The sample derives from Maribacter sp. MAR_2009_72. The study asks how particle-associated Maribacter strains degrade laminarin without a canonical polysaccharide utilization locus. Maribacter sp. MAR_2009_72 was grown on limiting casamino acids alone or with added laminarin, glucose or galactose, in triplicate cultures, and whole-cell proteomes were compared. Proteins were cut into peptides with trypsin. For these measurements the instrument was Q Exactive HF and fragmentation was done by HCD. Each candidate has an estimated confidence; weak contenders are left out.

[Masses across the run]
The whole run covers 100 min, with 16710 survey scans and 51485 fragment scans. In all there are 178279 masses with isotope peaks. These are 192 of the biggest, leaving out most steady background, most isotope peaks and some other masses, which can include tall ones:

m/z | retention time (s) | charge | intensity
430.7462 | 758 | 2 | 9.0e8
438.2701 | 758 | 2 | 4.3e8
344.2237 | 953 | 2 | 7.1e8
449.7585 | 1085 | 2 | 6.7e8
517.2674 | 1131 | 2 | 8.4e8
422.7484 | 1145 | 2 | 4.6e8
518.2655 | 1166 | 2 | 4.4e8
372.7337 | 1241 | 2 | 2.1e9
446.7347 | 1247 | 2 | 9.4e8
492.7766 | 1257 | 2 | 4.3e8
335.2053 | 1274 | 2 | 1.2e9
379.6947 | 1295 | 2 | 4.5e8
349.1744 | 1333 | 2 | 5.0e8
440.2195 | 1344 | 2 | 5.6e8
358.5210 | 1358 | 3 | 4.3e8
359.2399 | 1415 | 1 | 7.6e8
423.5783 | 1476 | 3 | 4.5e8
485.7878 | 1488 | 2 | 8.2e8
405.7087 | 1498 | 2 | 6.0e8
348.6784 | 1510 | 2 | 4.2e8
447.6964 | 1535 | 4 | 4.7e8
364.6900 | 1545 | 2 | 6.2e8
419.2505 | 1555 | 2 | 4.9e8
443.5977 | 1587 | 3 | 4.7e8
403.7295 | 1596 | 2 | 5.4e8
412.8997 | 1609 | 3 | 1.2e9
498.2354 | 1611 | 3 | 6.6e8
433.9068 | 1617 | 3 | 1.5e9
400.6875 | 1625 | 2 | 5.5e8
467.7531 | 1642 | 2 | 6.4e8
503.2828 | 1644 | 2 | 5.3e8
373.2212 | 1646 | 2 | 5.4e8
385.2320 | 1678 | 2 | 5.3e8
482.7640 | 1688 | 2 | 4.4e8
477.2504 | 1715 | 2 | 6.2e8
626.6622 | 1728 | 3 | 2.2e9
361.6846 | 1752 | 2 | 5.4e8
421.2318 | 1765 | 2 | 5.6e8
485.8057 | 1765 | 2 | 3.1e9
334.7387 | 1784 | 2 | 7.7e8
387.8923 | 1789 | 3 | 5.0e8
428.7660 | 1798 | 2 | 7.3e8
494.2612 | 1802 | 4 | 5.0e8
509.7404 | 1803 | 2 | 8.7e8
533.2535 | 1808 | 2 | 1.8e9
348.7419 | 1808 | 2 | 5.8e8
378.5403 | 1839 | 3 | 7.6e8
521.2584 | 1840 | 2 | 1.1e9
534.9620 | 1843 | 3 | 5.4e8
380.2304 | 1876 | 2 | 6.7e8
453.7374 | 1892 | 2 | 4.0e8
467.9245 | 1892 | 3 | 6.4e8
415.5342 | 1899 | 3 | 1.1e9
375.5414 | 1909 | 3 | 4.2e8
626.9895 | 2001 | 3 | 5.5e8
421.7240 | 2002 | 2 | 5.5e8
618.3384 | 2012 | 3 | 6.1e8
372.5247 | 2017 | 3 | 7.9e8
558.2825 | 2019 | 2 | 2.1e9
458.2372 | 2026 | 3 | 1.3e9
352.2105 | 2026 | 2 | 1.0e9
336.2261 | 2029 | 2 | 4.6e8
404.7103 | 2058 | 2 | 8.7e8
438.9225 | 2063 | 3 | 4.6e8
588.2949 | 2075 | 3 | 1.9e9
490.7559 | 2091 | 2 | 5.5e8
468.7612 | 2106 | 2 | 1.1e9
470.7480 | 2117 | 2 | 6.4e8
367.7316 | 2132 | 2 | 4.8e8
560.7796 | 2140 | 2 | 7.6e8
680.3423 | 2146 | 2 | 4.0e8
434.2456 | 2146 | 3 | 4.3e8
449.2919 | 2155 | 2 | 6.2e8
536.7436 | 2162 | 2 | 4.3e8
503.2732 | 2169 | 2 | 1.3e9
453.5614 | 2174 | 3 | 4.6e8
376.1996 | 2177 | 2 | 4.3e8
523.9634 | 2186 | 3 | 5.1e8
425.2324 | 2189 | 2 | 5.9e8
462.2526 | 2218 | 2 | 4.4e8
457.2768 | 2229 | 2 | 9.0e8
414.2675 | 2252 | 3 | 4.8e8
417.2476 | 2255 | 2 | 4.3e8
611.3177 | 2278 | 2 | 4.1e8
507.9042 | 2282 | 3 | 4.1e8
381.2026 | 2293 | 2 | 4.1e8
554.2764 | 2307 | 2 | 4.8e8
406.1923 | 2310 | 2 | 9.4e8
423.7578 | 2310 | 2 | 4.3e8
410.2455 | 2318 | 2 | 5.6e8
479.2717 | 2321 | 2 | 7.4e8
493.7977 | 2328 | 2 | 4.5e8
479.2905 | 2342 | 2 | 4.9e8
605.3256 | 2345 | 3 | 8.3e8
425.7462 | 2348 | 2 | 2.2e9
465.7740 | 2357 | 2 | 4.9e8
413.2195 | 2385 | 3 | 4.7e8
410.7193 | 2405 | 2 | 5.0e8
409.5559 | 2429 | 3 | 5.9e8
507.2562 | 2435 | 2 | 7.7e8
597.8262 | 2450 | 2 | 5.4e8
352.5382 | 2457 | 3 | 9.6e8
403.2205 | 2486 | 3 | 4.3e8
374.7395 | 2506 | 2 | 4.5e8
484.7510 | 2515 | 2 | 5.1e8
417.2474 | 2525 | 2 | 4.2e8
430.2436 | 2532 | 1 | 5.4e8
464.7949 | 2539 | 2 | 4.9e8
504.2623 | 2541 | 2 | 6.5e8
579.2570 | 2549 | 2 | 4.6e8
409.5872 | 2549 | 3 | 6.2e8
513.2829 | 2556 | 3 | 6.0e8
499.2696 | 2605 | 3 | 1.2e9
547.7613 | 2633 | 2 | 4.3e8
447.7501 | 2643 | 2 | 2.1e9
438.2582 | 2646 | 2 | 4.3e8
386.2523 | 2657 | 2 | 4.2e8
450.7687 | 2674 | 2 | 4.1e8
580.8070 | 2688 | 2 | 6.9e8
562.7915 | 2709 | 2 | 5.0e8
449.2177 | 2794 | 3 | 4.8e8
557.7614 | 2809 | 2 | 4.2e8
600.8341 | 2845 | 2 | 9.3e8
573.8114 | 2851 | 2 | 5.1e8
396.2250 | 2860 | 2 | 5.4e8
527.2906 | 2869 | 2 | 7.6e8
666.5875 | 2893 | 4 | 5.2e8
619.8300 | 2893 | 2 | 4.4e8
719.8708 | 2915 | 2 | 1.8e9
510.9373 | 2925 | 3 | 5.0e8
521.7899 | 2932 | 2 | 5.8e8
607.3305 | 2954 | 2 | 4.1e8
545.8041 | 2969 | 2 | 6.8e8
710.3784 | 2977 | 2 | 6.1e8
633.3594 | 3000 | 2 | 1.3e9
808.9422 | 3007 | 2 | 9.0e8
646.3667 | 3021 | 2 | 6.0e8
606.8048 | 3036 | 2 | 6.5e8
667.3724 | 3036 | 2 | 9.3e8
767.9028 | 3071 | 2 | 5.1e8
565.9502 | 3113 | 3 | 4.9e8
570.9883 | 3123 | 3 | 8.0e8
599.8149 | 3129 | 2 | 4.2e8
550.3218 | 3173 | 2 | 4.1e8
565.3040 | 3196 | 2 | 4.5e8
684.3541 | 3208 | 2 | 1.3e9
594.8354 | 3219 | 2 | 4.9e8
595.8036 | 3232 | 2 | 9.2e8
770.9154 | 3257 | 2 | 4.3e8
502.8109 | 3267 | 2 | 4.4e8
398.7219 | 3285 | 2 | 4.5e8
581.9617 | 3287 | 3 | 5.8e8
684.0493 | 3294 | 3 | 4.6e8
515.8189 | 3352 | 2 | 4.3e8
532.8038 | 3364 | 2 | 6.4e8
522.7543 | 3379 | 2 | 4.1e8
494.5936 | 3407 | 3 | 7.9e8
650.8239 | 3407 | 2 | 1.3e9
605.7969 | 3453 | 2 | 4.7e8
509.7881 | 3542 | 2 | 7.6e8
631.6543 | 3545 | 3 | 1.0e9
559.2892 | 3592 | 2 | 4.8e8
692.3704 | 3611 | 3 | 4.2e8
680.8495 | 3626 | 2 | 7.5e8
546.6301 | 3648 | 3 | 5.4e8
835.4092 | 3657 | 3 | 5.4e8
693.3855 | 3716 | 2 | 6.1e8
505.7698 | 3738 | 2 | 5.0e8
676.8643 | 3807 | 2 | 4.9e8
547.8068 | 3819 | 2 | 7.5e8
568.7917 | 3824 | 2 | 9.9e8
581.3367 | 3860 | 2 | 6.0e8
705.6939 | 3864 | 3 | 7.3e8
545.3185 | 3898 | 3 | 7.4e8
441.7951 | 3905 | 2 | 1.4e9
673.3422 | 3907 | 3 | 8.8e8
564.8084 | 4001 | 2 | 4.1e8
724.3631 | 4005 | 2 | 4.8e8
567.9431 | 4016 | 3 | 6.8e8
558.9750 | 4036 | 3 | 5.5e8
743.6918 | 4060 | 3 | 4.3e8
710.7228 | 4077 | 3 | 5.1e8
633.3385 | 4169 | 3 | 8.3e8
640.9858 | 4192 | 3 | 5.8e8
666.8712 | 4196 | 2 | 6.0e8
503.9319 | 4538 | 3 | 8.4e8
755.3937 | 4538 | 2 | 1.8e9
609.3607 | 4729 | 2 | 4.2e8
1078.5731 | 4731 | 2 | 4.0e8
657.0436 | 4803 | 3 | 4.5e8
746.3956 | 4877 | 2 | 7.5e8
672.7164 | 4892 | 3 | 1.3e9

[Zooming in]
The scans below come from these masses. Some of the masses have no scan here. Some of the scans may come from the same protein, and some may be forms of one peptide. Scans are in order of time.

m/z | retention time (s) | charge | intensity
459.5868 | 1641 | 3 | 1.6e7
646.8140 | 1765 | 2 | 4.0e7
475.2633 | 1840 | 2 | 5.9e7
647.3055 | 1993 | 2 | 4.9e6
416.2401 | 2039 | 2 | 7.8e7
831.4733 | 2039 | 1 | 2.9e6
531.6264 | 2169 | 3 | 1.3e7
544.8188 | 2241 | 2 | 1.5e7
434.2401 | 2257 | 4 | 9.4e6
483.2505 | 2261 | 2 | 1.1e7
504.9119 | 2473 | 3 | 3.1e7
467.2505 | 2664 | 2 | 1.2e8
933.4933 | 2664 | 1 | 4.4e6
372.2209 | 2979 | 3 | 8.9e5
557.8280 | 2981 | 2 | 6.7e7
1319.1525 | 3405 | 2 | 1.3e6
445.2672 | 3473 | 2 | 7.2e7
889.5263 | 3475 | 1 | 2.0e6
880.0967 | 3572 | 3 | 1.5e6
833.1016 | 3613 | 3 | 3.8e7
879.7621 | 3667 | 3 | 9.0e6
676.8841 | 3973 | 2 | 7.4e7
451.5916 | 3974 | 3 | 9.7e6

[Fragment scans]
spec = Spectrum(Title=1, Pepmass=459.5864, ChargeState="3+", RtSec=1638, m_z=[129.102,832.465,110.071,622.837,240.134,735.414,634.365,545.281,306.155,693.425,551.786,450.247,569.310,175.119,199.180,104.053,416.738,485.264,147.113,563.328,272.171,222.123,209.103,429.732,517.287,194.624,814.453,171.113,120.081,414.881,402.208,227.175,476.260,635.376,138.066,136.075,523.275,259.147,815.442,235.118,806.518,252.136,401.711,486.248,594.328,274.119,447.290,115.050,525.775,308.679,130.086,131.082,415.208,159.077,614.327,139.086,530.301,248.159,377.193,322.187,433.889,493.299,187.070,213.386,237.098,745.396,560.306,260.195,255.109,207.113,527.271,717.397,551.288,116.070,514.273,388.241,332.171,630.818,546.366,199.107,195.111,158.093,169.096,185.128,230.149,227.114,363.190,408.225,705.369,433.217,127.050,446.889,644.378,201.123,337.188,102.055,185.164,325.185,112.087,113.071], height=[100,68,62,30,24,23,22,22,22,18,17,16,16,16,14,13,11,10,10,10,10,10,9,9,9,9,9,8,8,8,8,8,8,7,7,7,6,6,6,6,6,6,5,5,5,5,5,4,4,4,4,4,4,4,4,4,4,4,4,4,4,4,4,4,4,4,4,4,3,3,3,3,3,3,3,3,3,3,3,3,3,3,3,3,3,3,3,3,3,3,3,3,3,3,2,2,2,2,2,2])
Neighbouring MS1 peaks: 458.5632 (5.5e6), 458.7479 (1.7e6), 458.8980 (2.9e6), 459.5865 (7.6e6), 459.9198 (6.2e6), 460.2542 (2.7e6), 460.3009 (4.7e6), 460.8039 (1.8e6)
What each peak is:
| m/z | ion |
|---|---|
| 110.07 | imm(H) |
| 112.09 | imm(R-NH3) |
| 120.08 | imm(F) |
| 158.09 | y1-NH3 |
| 169.10 | b3++ |
| 171.11 | internal-PT-CO |
| 175.12 | y1 |
| 185.13 | internal-AI |
| 199.11 | internal-PT |
| 209.10 | internal-AH |
| 222.12 | b2-H2O |
| 235.12 | internal-HP |
| 240.13 | b2 |
| 306.16 | internal-PAH |
| 322.19 | y2 |
| 337.19 | b3 |
| 363.19 | b7-H2O++ |
| 408.23 | b4 |
| 416.74 | y7++ |
| 433.22 | y3-NH3 |
| 450.25 | y3 |
| 476.26 | y8-H2O++ |
| 485.26 | y8++ |
| 517.29 | a5 |
| 527.27 | b5-H2O |
| 545.28 | b5 |
| 560.31 | y10-H2O++ |
| 563.33 | y4 |
| 569.31 | y10++ |
| 634.37 | y5 |
| 717.40 | y6-H2O |
| 735.41 | y6 |
| 814.45 | y7-H2O |
| 815.44 | y7-NH3 |
| 832.47 | y7 |
Putative peptide: [Gln->pyro-Glu]-QKPAHPTAIQFR
Est. probability: 99%

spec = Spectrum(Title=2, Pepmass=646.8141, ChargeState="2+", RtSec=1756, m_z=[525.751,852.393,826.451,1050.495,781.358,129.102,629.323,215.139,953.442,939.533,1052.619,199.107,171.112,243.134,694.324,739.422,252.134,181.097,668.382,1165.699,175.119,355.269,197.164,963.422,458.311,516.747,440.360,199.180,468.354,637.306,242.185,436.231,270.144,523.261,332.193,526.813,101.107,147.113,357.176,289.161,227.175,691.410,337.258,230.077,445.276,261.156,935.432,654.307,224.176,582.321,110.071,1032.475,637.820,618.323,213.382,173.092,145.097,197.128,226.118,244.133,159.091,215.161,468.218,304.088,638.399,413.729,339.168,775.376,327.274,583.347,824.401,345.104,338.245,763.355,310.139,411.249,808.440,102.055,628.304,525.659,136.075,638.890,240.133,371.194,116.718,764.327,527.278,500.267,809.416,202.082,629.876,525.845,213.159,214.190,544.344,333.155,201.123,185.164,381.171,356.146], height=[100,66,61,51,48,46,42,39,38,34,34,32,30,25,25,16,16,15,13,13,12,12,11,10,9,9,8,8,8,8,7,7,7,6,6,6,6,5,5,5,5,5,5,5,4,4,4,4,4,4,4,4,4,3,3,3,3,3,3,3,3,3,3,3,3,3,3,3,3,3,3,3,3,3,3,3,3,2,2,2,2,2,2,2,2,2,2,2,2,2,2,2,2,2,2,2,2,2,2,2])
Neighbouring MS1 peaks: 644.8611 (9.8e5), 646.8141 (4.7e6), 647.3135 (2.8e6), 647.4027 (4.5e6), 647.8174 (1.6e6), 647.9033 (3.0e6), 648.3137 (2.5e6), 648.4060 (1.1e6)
What each peak is:
| m/z | ion |
|---|---|
| 102.06 | imm(E) |
| 145.10 | internal-TA-CO |
| 171.11 | internal-PT-CO |
| 173.09 | internal-TA |
| 175.12 | y1 |
| 181.10 | internal-PT-H2O |
| 199.11 | internal-PT |
| 202.08 | internal-NS |
| 215.14 | a2 |
| 243.13 | b2 |
| 252.13 | internal-PTA-H2O |
| 270.14 | internal-PTA |
| 289.16 | y3 |
| 357.18 | internal-PTAS |
| 436.23 | y4 |
| 468.22 | y10-H2O++ |
| 516.75 | y11-H2O++ |
| 523.26 | y5 |
| 525.75 | y11++ |
| 637.31 | y6 |
| 694.32 | y7 |
| 764.33 | y8-NH3 |
| 781.36 | y8 |
| 852.39 | y9 |
| 935.43 | y10-H2O |
| 953.44 | y10 |
| 1032.48 | y11-H2O |
| 1050.50 | y11 |
Putative peptide: LEPTASGNSFGGR
Est. probability: 99%
Further peaks fit a co-eluting peptide: KLLISAGTVHVR/2 at m/z 647.40, with b2 242.19, b3 355.27, y3 411.25, b4 468.35, y6 668.38, y7 739.42, y8 826.45, y9 939.53, y10 1052.62, y11 1165.70

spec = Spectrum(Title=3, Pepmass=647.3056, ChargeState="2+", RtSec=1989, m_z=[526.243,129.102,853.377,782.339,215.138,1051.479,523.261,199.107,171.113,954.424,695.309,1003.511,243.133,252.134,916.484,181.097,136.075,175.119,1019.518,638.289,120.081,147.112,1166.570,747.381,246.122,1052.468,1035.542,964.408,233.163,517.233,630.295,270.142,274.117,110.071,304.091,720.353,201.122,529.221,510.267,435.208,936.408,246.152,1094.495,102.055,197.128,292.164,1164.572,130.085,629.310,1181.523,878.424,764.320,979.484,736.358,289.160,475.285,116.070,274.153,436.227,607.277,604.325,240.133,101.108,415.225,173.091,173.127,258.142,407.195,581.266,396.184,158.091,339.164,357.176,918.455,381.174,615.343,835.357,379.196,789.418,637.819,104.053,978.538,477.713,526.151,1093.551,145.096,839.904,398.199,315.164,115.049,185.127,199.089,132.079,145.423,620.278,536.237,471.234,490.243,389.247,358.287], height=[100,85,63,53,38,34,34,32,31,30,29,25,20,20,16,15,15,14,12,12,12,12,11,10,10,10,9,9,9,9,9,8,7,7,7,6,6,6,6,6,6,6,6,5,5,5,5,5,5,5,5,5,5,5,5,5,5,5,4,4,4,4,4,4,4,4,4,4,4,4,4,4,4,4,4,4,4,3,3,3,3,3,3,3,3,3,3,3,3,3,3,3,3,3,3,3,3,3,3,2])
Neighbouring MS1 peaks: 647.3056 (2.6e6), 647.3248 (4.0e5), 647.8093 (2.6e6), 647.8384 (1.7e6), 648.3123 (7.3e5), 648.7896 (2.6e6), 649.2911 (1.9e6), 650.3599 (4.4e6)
Compared with scan 2, the neutral mass is about 0.98 Da heavier. The peaks in common include scan 2's b2, y1, y3, y4 and y5. Shifted by that mass: that scan's y6 to 638.29, y7 to 695.31, y8 to 782.34, y9 to 853.38, y10 to 954.42.
What each peak is:
| m/z | ion |
|---|---|
| 102.06 | imm(E) |
| 115.05 | internal-GG |
| 120.08 | imm(F) |
| 145.10 | internal-TA-CO |
| 158.09 | y1-NH3 |
| 171.11 | internal-PT-CO |
| 173.09 | internal-TA |
| 175.12 | y1 |
| 181.10 | internal-PT-H2O |
| 199.11 | internal-PT |
| 215.14 | a2 |
| 243.13 | b2 |
| 252.13 | internal-PTA-H2O |
| 270.14 | internal-PTA |
| 289.16 | y3 |
| 357.18 | internal-PTAS |
| 436.23 | y4 |
| 477.71 | y10++ |
| 517.23 | y11-H2O++ |
| 523.26 | y5 |
| 526.24 | y11++ |
| 529.22 | internal-PTASGN[Deamidated] |
| 620.28 | y6-H2O |
| 638.29 | y6 |
| 695.31 | y7 |
| 782.34 | y8 |
| 853.38 | y9 |
| 936.41 | y10-H2O |
| 954.42 | y10 |
| 1051.48 | y11 |
Putative peptide: LEPTASGN[Deamidated]SFGGR
Est. probability: 99%

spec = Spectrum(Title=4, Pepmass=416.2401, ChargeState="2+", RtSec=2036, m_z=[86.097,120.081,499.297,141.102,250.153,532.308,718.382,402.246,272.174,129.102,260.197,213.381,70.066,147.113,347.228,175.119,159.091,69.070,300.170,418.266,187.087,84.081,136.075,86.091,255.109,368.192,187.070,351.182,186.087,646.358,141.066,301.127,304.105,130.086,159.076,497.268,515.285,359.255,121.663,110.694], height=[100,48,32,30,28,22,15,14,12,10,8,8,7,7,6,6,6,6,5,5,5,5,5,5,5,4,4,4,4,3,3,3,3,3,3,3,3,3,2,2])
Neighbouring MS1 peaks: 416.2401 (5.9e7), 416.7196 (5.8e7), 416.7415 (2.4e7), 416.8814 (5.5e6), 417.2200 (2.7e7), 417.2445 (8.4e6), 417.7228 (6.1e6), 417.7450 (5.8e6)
What each peak is:
| m/z | ion |
|---|---|
| 84.08 | imm(K-NH3) |
| 86.10 | imm(L/I) |
| 129.10 | y1-H2O |
| 130.09 | y1-NH3 |
| 141.07 | internal-AS-H2O |
| 147.11 | y1 |
| 159.08 | internal-AS |
| 159.09 | imm(W) |
| 186.09 | internal-NA |
| 260.20 | y2 |
| 272.17 | a2 |
| 300.17 | b2 |
| 301.13 | internal-WN |
| 347.23 | y3 |
| 351.18 | y6-NH3++ |
| 418.27 | y4 |
| 515.29 | y5-NH3 |
| 532.31 | y5 |
| 718.38 | y6 |
Putative peptide: IWNASLK
Est. probability: 99%

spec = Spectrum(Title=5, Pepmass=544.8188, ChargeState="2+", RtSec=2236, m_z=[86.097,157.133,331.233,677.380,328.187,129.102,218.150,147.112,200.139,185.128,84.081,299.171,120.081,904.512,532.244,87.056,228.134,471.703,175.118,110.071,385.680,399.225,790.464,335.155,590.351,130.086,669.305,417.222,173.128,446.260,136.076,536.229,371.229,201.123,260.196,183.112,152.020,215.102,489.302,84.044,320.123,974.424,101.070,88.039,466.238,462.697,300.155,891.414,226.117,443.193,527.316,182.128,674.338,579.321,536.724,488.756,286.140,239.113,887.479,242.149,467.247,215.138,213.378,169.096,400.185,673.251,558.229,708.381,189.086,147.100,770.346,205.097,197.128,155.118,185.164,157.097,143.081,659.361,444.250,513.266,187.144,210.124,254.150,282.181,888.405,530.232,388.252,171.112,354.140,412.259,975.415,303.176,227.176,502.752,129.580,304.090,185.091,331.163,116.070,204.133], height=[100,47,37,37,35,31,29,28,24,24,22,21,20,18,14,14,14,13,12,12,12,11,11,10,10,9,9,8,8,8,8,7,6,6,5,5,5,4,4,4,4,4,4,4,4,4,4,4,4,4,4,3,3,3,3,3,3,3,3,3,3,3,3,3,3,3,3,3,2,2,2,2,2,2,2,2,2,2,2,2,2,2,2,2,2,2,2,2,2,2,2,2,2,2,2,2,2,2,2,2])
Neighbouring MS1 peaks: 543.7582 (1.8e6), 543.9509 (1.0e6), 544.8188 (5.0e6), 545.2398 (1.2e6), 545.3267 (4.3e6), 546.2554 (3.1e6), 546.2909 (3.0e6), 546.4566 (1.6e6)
What each peak is:
| m/z | ion |
|---|---|
| 84.04 | imm(Q-NH3) |
| 84.08 | imm(K-NH3) |
| 86.10 | imm(L/I) |
| 87.06 | imm(N) |
| 101.07 | imm(Q) |
| 129.10 | y1-H2O |
| 130.09 | y1-NH3 |
| 147.11 | y1 |
| 157.13 | a2 |
| 185.13 | b2 |
| 260.20 | y2 |
| 299.17 | b3 |
| 331.16 | internal-TTQ |
| 371.23 | y3-NH3 |
| 388.25 | y3 |
| 412.26 | b4 |
| 444.25 | y8-NH3++ |
| 489.30 | y4 |
| 590.35 | y5 |
| 677.38 | y6 |
| 790.46 | y7 |
| 887.48 | y8-NH3 |
| 904.51 | y8 |
Putative peptide: ALNLSTTQLK
Est. probability: 99%

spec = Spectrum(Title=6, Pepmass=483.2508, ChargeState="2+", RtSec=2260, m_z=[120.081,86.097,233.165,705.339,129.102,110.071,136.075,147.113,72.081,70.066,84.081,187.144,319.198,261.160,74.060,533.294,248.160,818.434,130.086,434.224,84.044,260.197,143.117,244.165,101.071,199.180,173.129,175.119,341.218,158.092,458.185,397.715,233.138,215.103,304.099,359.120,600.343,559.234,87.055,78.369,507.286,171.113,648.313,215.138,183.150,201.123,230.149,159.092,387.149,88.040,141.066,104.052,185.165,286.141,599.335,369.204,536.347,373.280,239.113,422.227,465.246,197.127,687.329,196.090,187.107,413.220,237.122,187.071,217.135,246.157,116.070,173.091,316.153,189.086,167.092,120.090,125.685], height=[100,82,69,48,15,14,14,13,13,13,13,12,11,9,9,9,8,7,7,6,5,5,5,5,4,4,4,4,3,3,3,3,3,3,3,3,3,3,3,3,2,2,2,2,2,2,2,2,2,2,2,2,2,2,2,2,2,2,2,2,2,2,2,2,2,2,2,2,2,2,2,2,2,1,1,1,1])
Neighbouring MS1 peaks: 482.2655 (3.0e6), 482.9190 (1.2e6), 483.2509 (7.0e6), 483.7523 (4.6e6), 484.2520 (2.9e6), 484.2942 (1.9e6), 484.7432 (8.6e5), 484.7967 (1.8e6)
What each peak is:
| m/z | ion |
|---|---|
| 72.08 | imm(V) |
| 74.06 | imm(T) |
| 84.08 | imm(K-NH3) |
| 86.10 | imm(L/I) |
| 88.04 | imm(D) |
| 120.08 | imm(F) |
| 129.10 | y1-H2O |
| 130.09 | y1-NH3 |
| 143.12 | internal-LG-CO |
| 147.11 | y1 |
| 171.11 | internal-LG |
| 173.09 | internal-AT |
| 187.07 | internal-DA |
| 187.11 | internal-DV-CO |
| 215.10 | internal-DV |
| 230.15 | y2-H2O |
| 233.17 | a2 |
| 248.16 | y2 |
| 261.16 | b2 |
| 286.14 | internal-LGD |
| 316.15 | y6-NH3++ |
| 319.20 | y3 |
| 387.15 | internal-GDVD |
| 434.22 | y4 |
| 533.29 | y5 |
| 648.31 | y6 |
| 687.33 | y7-H2O |
| 705.34 | y7 |
| 818.43 | y8 |
Putative peptide: FLGDVDATK
Est. probability: 99%

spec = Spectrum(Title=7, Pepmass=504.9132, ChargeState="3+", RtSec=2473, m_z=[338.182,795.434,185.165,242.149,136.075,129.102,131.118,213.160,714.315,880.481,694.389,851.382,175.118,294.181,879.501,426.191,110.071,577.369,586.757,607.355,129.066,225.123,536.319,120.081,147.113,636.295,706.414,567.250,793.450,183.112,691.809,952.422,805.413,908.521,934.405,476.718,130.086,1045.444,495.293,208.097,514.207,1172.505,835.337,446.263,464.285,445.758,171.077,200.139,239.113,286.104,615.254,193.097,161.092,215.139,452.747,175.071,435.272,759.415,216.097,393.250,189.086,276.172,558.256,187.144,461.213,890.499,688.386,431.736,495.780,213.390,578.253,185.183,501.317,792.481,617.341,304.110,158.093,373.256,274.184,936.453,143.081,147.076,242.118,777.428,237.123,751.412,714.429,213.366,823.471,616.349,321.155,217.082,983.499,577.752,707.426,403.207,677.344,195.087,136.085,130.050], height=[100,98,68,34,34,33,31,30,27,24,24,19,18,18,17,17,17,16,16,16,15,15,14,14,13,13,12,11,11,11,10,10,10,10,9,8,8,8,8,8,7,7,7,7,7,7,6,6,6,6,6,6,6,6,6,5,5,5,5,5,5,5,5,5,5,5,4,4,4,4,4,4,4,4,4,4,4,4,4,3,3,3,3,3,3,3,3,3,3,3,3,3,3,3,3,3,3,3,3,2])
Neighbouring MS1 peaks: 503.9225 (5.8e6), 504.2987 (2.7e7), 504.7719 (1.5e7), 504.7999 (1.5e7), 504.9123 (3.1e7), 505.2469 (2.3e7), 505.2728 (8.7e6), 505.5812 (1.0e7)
What each peak is:
| m/z | ion |
|---|---|
| 110.07 | imm(H) |
| 120.08 | imm(F) |
| 136.08 | imm(Y) |
| 158.09 | y1-NH3 |
| 175.12 | y1 |
| 225.12 | b2-NH3 |
| 242.15 | b2 |
| 321.16 | y2-NH3 |
| 338.18 | y2 |
| 426.19 | y6++ |
| 476.72 | y7++ |
| 567.25 | y4 |
| 577.75 | y9-H2O++ |
| 586.76 | y9++ |
| 636.30 | y10++ |
| 691.81 | y11-NH3++ |
| 714.32 | y5 |
| 851.38 | y6 |
| 934.41 | y7-H2O |
| 952.42 | y7 |
| 1172.51 | y9 |
Putative peptide: LQVGYTHFNDYR
Est. probability: 99%
Further peaks fit a co-eluting peptide: VLTSATFIR/2 at m/z 504.30, with b2 213.16, y3 435.27, y4 536.32, y5 607.36, y6 694.39, y7 795.43, y8 908.52

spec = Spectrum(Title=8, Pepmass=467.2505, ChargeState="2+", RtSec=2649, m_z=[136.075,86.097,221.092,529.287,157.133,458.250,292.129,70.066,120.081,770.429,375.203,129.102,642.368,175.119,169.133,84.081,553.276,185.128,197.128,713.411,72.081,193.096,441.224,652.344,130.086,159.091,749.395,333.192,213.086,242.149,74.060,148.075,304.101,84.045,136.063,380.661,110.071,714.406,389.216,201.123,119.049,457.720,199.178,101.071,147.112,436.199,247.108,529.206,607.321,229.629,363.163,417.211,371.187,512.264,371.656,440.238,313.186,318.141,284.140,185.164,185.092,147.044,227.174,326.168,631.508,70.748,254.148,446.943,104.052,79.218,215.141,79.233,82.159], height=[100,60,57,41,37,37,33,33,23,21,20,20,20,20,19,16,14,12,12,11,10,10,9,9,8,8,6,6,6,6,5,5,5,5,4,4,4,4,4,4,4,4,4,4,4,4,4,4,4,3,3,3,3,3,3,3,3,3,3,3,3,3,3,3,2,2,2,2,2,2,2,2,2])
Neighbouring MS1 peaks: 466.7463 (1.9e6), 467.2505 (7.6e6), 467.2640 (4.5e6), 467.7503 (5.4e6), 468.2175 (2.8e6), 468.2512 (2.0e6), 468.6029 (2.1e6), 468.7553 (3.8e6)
What each peak is:
| m/z | ion |
|---|---|
| 70.07 | imm(P) |
| 86.10 | imm(L/I) |
| 136.08 | imm(Y) |
| 157.13 | internal-AL-CO |
| 159.09 | imm(W) |
| 175.12 | y1 |
| 185.13 | internal-AL |
| 193.10 | a2 |
| 221.09 | b2 |
| 242.15 | internal-GAL |
| 284.14 | internal-PW |
| 292.13 | b3 |
| 313.19 | internal-GALA |
| 440.24 | y3-H2O |
| 441.22 | y3-NH3 |
| 458.25 | y3 |
| 512.26 | y4-NH3 |
| 529.29 | y4 |
| 642.37 | y5 |
| 713.41 | y6 |
| 770.43 | y7 |
Putative peptide: YGALAPWR
Est. probability: 99%

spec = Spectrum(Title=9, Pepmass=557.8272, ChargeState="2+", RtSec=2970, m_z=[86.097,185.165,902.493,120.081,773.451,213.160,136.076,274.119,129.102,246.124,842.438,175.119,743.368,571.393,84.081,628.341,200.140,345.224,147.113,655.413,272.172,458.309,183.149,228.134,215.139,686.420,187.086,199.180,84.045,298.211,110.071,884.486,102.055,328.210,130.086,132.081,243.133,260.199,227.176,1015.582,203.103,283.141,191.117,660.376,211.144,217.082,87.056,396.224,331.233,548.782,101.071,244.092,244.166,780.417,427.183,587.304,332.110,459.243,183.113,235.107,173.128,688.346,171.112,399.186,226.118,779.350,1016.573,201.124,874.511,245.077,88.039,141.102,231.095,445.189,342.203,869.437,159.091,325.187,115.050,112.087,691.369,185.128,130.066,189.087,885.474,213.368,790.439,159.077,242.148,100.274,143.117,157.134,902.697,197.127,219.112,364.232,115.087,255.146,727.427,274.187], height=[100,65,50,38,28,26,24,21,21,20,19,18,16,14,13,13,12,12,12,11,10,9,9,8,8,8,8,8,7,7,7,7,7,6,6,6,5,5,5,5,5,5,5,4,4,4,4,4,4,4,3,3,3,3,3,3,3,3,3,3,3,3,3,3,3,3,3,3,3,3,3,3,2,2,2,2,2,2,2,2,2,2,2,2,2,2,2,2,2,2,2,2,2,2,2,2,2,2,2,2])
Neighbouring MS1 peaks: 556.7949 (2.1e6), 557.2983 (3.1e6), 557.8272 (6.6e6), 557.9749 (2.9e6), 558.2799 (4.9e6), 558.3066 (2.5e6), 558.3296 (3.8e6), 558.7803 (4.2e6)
What each peak is:
| m/z | ion |
|---|---|
| 84.05 | imm(E-H2O) |
| 86.10 | imm(L/I) |
| 88.04 | imm(D) |
| 102.06 | imm(E) |
| 112.09 | imm(R-NH3) |
| 143.12 | internal-AV-CO |
| 157.13 | internal-IA-CO |
| 171.11 | internal-AV |
| 175.12 | y1 |
| 185.13 | internal-IA |
| 185.17 | a2 |
| 189.09 | internal-ES-CO |
| 199.18 | internal-LI-CO |
| 213.16 | b2 |
| 215.14 | internal-LE-CO |
| 217.08 | internal-ES |
| 227.18 | internal-LI |
| 243.13 | internal-LE |
| 274.19 | y2 |
| 298.21 | internal-LIA |
| 332.11 | internal-ESD |
| 342.20 | b3 |
| 345.22 | y3 |
| 445.19 | internal-LESD |
| 458.31 | y4 |
| 571.39 | y5 |
| 686.42 | y6 |
| 773.45 | y7 |
| 884.49 | y8-H2O |
| 885.47 | y8-NH3 |
| 902.49 | y8 |
| 1015.58 | y9 |
Putative peptide: VLESDLIAVR
Est. probability: 99%

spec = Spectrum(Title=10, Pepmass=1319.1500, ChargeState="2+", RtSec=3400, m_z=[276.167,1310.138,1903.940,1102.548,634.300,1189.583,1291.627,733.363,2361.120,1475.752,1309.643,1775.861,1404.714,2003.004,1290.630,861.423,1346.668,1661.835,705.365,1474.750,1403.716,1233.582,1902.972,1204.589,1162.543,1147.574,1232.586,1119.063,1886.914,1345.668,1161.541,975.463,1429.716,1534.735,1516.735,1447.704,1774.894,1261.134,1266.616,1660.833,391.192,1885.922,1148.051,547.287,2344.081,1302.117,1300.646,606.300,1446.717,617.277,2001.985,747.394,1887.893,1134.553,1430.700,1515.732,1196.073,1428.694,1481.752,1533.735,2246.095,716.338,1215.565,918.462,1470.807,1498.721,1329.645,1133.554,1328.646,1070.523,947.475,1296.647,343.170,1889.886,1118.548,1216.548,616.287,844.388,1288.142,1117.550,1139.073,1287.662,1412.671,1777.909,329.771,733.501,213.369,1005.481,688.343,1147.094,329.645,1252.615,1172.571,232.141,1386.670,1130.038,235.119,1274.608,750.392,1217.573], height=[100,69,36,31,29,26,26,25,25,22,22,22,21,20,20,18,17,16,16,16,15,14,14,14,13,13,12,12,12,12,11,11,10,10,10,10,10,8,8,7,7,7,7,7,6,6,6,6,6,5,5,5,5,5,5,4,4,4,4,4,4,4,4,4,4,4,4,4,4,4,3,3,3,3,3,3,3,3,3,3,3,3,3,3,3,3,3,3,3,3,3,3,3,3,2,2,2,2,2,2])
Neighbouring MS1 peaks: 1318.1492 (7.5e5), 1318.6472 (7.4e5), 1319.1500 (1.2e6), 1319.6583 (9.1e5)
What each peak is:
| m/z | ion |
|---|---|
| 235.12 | internal-PH |
| 276.17 | y2 |
| 391.19 | y3 |
| 547.29 | y5 |
| 606.30 | a6 |
| 616.29 | b6-H2O |
| 617.28 | b6-NH3 |
| 634.30 | b6 |
| 716.34 | b7-NH3 |
| 733.36 | b7 |
| 747.39 | y7 |
| 844.39 | b8-NH3 |
| 861.42 | b8 |
| 918.46 | y9 |
| 1005.48 | y10 |
| 1070.52 | y20++ |
| 1102.55 | y11 |
| 1119.06 | y21++ |
| 1147.57 | y22++ |
| 1162.54 | b10 |
| 1172.57 | y12-NH3 |
| 1189.58 | y12 |
| 1196.07 | y23-NH3++ |
| 1204.59 | y23++ |
| 1215.57 | b11-H2O |
| 1216.55 | b11-NH3 |
| 1233.58 | b11 |
| 1252.62 | y24-NH3++ |
| 1261.13 | y24++ |
| 1290.63 | y13 |
| 1291.63 | y13 isotope |
| 1309.64 | p-H2O++ |
| 1310.14 | p-NH3++ |
| 1328.65 | b12-H2O |
| 1329.65 | b12-NH3 |
| 1346.67 | b12 |
| 1386.67 | y14-NH3 |
| 1403.72 | y14 |
| 1404.71 | y14 isotope |
| 1447.70 | b13 |
| 1474.75 | y15 |
| 1475.75 | y15 isotope |
| 1516.74 | b14-H2O |
| 1534.74 | b14 |
| 1660.83 | y16 |
| 1661.84 | y16 isotope |
| 1775.86 | b17 |
| 1885.92 | y18-H2O |
| 1886.91 | y18-NH3 |
| 1889.89 | b18 |
| 1903.94 | y18 |
| 2003.00 | y19 |
| 2246.10 | b22 |
| 2344.08 | b23-NH3 |
| 2361.12 | b23 |
Putative peptide: DINGPHVQN[Deamidated]WALTSPSGNLSGVDTR isolated at M+1
Est. probability: 70%
Alternatives: DINGPHVQNWALTSPSGNLSGVDTR isolated at M+2 (20%)
Either deamidation, or the instrument picked a heavier isotope.

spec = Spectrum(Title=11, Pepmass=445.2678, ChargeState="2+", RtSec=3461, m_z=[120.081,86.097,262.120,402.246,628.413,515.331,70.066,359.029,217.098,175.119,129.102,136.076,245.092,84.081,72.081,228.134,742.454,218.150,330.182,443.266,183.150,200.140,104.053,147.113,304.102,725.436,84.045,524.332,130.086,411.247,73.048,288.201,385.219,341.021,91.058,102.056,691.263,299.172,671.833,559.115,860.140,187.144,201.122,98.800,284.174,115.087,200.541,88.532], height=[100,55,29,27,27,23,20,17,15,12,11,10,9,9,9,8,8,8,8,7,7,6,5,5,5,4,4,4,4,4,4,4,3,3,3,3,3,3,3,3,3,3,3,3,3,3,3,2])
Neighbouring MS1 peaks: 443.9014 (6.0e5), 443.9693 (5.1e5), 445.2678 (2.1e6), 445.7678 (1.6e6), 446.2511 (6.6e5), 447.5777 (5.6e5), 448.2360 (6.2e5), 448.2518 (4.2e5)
What each peak is:
| m/z | ion |
|---|---|
| 86.10 | imm(L/I) |
| 120.08 | imm(F) |
| 175.12 | y1 |
| 200.14 | internal-NL-CO |
| 228.13 | internal-NL |
| 245.09 | b2-NH3 |
| 262.12 | b2 |
| 288.20 | y2 |
| 385.22 | y3-NH3 |
| 402.25 | y3 |
| 515.33 | y4 |
| 628.41 | y5 |
| 725.44 | y6-NH3 |
| 742.45 | y6 |
Putative peptide: FNLLNLR
Est. probability: 99%

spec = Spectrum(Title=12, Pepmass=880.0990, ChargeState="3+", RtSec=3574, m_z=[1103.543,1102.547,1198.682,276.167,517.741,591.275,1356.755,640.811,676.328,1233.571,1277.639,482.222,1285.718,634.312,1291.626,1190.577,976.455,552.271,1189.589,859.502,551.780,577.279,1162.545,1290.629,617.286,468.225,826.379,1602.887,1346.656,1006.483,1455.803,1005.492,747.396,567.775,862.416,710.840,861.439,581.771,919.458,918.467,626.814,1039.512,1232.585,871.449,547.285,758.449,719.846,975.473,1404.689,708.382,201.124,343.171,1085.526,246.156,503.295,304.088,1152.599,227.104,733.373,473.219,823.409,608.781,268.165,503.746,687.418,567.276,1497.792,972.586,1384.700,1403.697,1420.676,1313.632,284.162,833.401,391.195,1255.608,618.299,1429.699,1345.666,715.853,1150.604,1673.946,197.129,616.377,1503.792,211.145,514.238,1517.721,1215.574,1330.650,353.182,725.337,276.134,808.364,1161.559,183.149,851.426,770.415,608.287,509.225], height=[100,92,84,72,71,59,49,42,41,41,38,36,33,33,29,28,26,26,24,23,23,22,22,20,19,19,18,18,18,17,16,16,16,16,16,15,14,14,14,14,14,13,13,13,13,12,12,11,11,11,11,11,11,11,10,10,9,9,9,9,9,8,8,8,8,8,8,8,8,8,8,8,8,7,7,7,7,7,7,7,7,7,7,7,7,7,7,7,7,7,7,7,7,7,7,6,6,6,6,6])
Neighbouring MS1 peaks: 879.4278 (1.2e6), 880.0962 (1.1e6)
What each peak is:
| m/z | ion |
|---|---|
| 201.12 | a2 |
| 276.17 | y2 |
| 391.20 | y3 |
| 547.29 | y5 |
| 551.78 | y11++ |
| 581.77 | b10++ |
| 608.29 | b11-H2O++ |
| 608.78 | b11-NH3++ |
| 617.29 | b11++ |
| 634.31 | y6 |
| 747.40 | y7 |
| 861.44 | y8 |
| 862.42 | b8 |
| 918.47 | y9 |
| 976.46 | b9 |
| 1005.49 | y10 |
| 1085.53 | y11-NH3 |
| 1102.55 | y11 |
| 1103.54 | y11 isotope |
| 1162.55 | b10 |
| 1189.59 | y12 |
| 1215.57 | b11-H2O |
| 1233.57 | b11 |
| 1290.63 | y13 |
| 1291.63 | y13 isotope |
| 1346.66 | b12 |
| 1403.70 | y14 |
| 1404.69 | y14 isotope |
| 1429.70 | b13-H2O |
| 1517.72 | b14-NH3 |
Putative peptide: DIN[Deamidated]GPHVQNWALTSPSGNLSGVDTR isolated at M+2
Est. probability: 55%
Alternatives: DINGPHVQ[Deamidated]NWALTSPSGNLSGVDTR isolated at M+2 (25%); DINGPHVQN[Deamidated]WALTSPSGNLSGVDTR isolated at M+2 (10%)

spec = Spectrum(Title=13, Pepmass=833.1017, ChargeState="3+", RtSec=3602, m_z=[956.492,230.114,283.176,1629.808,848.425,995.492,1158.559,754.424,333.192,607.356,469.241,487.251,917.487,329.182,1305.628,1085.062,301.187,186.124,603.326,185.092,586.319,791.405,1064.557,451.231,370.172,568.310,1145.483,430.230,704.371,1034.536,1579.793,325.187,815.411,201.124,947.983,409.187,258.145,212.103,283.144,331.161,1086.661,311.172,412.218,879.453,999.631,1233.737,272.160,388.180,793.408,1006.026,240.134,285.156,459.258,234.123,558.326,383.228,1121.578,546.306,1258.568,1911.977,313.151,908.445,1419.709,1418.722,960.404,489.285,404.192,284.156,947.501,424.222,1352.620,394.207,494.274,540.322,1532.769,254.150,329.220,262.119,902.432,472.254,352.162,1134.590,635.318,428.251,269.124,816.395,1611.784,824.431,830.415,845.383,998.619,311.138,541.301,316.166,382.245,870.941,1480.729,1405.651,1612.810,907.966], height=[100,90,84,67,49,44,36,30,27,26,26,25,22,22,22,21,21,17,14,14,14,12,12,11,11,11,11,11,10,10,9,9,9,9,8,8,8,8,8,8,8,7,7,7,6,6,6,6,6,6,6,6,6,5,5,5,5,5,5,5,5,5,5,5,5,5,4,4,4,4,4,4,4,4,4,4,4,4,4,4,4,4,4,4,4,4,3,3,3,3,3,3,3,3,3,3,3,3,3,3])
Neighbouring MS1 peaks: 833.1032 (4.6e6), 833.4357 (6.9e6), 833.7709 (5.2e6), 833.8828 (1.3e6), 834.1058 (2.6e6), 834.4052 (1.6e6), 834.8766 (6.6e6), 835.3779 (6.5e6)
What each peak is: no assignments
Putative peptide: unassigned

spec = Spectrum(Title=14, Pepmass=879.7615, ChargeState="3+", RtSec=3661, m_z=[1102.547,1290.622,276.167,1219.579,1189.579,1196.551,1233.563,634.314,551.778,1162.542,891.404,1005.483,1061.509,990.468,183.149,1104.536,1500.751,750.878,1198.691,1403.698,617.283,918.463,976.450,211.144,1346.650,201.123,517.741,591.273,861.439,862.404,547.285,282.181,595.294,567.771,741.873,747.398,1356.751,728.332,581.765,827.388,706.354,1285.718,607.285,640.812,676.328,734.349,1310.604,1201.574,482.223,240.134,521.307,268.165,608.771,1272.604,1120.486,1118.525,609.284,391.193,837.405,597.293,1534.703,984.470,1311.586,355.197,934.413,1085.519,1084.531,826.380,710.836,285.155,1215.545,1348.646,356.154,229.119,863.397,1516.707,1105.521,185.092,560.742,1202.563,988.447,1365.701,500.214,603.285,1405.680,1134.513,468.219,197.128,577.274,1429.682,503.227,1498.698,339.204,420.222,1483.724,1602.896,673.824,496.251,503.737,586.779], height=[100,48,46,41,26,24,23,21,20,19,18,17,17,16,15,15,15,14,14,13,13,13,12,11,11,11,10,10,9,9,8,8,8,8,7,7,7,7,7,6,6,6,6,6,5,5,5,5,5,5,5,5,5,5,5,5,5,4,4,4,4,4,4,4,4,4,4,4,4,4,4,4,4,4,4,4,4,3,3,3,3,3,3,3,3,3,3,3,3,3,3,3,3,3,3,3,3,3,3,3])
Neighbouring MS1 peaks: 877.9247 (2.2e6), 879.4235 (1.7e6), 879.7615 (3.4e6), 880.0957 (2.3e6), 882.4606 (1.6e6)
What each peak is:
| m/z | ion |
|---|---|
| 185.09 | internal-SP |
| 201.12 | a2 |
| 229.12 | b2 |
| 276.17 | y2 |
| 285.16 | internal-GNL |
| 356.15 | internal-PSGN |
| 391.19 | y3 |
| 547.29 | y5 |
| 551.78 | y11++ |
| 581.77 | b10++ |
| 586.78 | y12-NH3++ |
| 595.29 | y12++ |
| 608.77 | b11-NH3++ |
| 617.28 | b11++ |
| 634.31 | y6 |
| 673.82 | b12++ |
| 706.35 | a7 |
| 734.35 | b7 |
| 747.40 | y7 |
| 861.44 | y8 |
| 862.40 | b8 |
| 918.46 | y9 |
| 976.45 | b9 |
| 1005.48 | y10 |
| 1061.51 | y20-NH3++ |
| 1084.53 | y11-H2O |
| 1085.52 | y11-NH3 |
| 1102.55 | y11 |
| 1162.54 | b10 |
| 1189.58 | y12 |
| 1215.55 | b11-H2O |
| 1233.56 | b11 |
| 1272.60 | y13-H2O |
| 1290.62 | y13 |
| 1346.65 | b12 |
| 1403.70 | y14 |
| 1429.68 | b13-H2O |
| 1516.71 | b14-H2O |
Putative peptide: DIN[Deamidated]GPHVQNWALTSPSGNLSGVDTR isolated at M+1
Est. probability: 90%

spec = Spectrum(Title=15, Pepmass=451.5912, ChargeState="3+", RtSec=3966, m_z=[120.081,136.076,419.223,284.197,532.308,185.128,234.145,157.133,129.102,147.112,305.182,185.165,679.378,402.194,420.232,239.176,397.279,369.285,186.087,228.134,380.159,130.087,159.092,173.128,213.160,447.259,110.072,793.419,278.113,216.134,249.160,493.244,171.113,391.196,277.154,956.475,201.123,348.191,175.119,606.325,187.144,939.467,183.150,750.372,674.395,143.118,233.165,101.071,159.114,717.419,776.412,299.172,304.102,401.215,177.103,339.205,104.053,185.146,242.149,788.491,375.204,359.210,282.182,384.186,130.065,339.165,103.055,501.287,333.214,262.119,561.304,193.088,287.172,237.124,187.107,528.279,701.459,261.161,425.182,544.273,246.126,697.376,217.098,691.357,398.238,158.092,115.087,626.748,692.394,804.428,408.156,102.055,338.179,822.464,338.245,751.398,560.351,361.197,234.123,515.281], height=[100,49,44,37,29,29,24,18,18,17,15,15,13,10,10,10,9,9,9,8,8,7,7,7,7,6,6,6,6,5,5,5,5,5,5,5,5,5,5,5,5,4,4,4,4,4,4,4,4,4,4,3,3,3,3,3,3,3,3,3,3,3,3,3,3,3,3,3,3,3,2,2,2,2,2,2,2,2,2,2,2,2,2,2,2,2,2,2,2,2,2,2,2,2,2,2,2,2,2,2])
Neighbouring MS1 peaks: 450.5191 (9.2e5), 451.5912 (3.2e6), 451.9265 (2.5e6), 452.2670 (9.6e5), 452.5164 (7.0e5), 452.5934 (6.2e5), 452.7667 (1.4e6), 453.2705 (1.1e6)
What each peak is:
| m/z | ion |
|---|---|
| 120.08 | imm(F) |
| 129.10 | y1-H2O |
| 130.09 | y1-NH3 |
| 136.08 | imm(Y) |
| 143.12 | internal-AV-CO |
| 147.11 | y1 |
| 157.13 | a2 |
| 158.09 | internal-NA-CO |
| 171.11 | internal-AV |
| 185.13 | b2 |
| 185.17 | internal-VI-CO |
| 186.09 | internal-NA |
| 213.16 | internal-VI |
| 216.13 | y2-H2O |
| 228.13 | internal-LN |
| 233.17 | internal-FL-CO |
| 234.12 | internal-NF-CO |
| 234.15 | y2 |
| 249.16 | internal-IY-CO |
| 261.16 | internal-FL |
| 262.12 | internal-NF |
| 277.15 | internal-IY |
| 278.11 | internal-YN |
| 284.20 | b3 |
| 287.17 | y3-H2O |
| 299.17 | internal-LNA |
| 305.18 | y3 |
| 369.29 | a4 |
| 375.20 | internal-NFL |
| 391.20 | internal-IYN |
| 397.28 | b4 |
| 401.22 | y4-H2O |
| 402.19 | y4-NH3 |
| 419.22 | y4 |
| 425.18 | internal-YNF |
| 447.26 | internal-AVIY |
| 515.28 | y5-NH3 |
| 532.31 | y5 |
| 560.35 | b5 |
| 674.40 | b6 |
| 679.38 | y6 |
| 793.42 | y7 |
| 804.43 | b7-NH3 |
| 939.47 | y8-NH3 |
| 956.48 | y8 |
Putative peptide: LAVIYNFLNASK
Est. probability: 99%

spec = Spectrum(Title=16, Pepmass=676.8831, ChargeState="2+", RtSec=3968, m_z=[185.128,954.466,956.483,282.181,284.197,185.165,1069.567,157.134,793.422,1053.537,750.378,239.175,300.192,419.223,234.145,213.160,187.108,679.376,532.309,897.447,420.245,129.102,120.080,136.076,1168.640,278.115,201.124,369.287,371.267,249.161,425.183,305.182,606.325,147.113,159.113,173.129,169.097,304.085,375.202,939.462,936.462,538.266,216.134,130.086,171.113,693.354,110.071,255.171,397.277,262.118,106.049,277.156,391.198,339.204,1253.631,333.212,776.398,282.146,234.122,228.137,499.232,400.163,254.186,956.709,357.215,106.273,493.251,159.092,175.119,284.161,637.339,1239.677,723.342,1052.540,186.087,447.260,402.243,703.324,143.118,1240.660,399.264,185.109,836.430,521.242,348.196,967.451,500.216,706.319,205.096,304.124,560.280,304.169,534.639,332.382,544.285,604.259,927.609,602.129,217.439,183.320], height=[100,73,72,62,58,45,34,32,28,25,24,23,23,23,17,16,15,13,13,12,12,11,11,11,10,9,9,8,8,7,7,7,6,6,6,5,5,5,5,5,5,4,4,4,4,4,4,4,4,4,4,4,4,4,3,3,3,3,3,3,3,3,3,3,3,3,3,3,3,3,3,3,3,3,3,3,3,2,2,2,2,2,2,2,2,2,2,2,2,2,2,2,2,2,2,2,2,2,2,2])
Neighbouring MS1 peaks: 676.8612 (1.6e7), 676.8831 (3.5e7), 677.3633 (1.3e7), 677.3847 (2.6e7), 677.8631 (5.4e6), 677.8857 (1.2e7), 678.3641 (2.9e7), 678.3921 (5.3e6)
Same neutral mass as scan 15, at another charge and at about the same time. Shared peaks include that scan's y1, y2, y3, y4, y5, y6, y7 and y8.
What each peak is:
| m/z | ion |
|---|---|
| 120.08 | imm(F) |
| 129.10 | y1-H2O |
| 130.09 | y1-NH3 |
| 136.08 | imm(Y) |
| 143.12 | internal-AV-CO |
| 147.11 | y1 |
| 157.13 | a2 |
| 171.11 | internal-AV |
| 185.13 | b2 |
| 185.17 | internal-VI-CO |
| 186.09 | internal-NA |
| 213.16 | internal-VI |
| 216.13 | y2-H2O |
| 234.12 | internal-NF-CO |
| 234.15 | y2 |
| 249.16 | internal-IY-CO |
| 262.12 | internal-NF |
| 277.16 | internal-IY |
| 278.12 | internal-YN |
| 284.20 | b3 |
| 305.18 | y3 |
| 369.29 | a4 |
| 375.20 | internal-NFL |
| 391.20 | internal-IYN |
| 397.28 | b4 |
| 419.22 | y4 |
| 425.18 | internal-YNF |
| 447.26 | internal-AVIY |
| 532.31 | y5 |
| 538.27 | internal-IYNF |
| 679.38 | y6 |
| 776.40 | y7-NH3 |
| 793.42 | y7 |
| 939.46 | y8-NH3 |
| 956.48 | y8 |
| 1052.54 | y9-NH3 |
| 1069.57 | y9 |
| 1168.64 | y10 |
| 1239.68 | y11 |
Putative peptide: LAVIYNFLNASK
Est. probability: 99%
Further peaks fit a co-eluting peptide: VSLVGFGSWSVSK/2 at m/z 676.86, with b2 187.11, b3 300.19, y3 333.21, y4 420.25, y5 606.33, y6 693.35, y7 750.38, y8 897.45, y9 954.47, y10 1053.54

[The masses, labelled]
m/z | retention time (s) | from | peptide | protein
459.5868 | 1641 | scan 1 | [Gln->pyro-Glu]-QKPAHPTAIQFR | Outer membrane receptor proteins, mostly Fe transport (A0A1H4T8L1)
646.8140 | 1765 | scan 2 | LEPTASGNSFGGR | Outer membrane receptor proteins, mostly Fe transport (A0A1H4T8L1)
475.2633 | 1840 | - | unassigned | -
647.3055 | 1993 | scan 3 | LEPTASGN[Deamidated]SFGGR | Outer membrane receptor proteins, mostly Fe transport (A0A1H4T8L1)
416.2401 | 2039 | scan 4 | IWNASLK | Outer membrane receptor proteins, mostly Fe transport (A0A1H4T8L1)
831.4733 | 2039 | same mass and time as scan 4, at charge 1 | IWNASLK | Outer membrane receptor proteins, mostly Fe transport (A0A1H4T8L1)
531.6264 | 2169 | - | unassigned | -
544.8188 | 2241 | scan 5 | ALNLSTTQLK | -
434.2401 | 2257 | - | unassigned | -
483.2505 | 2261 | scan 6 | FLGDVDATK | -
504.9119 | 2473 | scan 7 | LQVGYTHFNDYR | Outer membrane receptor proteins, mostly Fe transport (A0A1H4T8L1)
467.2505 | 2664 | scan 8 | YGALAPWR | Outer membrane receptor proteins, mostly Fe transport (A0A1H4T8L1)
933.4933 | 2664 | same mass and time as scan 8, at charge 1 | YGALAPWR | Outer membrane receptor proteins, mostly Fe transport (A0A1H4T8L1)
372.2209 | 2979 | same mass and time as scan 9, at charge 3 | VLESDLIAVR | Outer membrane receptor proteins, mostly Fe transport (A0A1H4T8L1)
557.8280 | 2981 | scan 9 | VLESDLIAVR | Outer membrane receptor proteins, mostly Fe transport (A0A1H4T8L1)
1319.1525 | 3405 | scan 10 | DINGPHVQN[Deamidated]WALTSPSGNLSGVDTR isolated at M+1 (uncertain) | Outer membrane receptor proteins, mostly Fe transport (A0A1H4T8L1)
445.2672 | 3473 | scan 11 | FNLLNLR | Outer membrane receptor proteins, mostly Fe transport (A0A1H4T8L1)
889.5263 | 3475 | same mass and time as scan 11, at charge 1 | FNLLNLR | Outer membrane receptor proteins, mostly Fe transport (A0A1H4T8L1)
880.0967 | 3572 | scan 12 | DIN[Deamidated]GPHVQNWALTSPSGNLSGVDTR isolated at M+2 (uncertain) | Outer membrane receptor proteins, mostly Fe transport (A0A1H4T8L1)
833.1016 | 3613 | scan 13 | unassigned | -
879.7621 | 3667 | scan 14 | DIN[Deamidated]GPHVQNWALTSPSGNLSGVDTR isolated at M+1 | Outer membrane receptor proteins, mostly Fe transport (A0A1H4T8L1)
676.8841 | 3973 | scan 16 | LAVIYNFLNASK | Outer membrane receptor proteins, mostly Fe transport (A0A1H4T8L1)
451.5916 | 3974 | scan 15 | LAVIYNFLNASK | Outer membrane receptor proteins, mostly Fe transport (A0A1H4T8L1)

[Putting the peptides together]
- Scans 1, 2, 3, 4, 7, 8, 9, 10, 11, 12, 14, 15 and 16: 9 peptides of Outer membrane receptor proteins, mostly Fe transport (SAMN05192540_3390, A0A1H4T8L1, Maribacter dokdonensis). These scans cover residues 65-71, 159-171, 322-331, 370-393, 432-443, 721-745, 774-780 and 933-940 of its 1035 residues.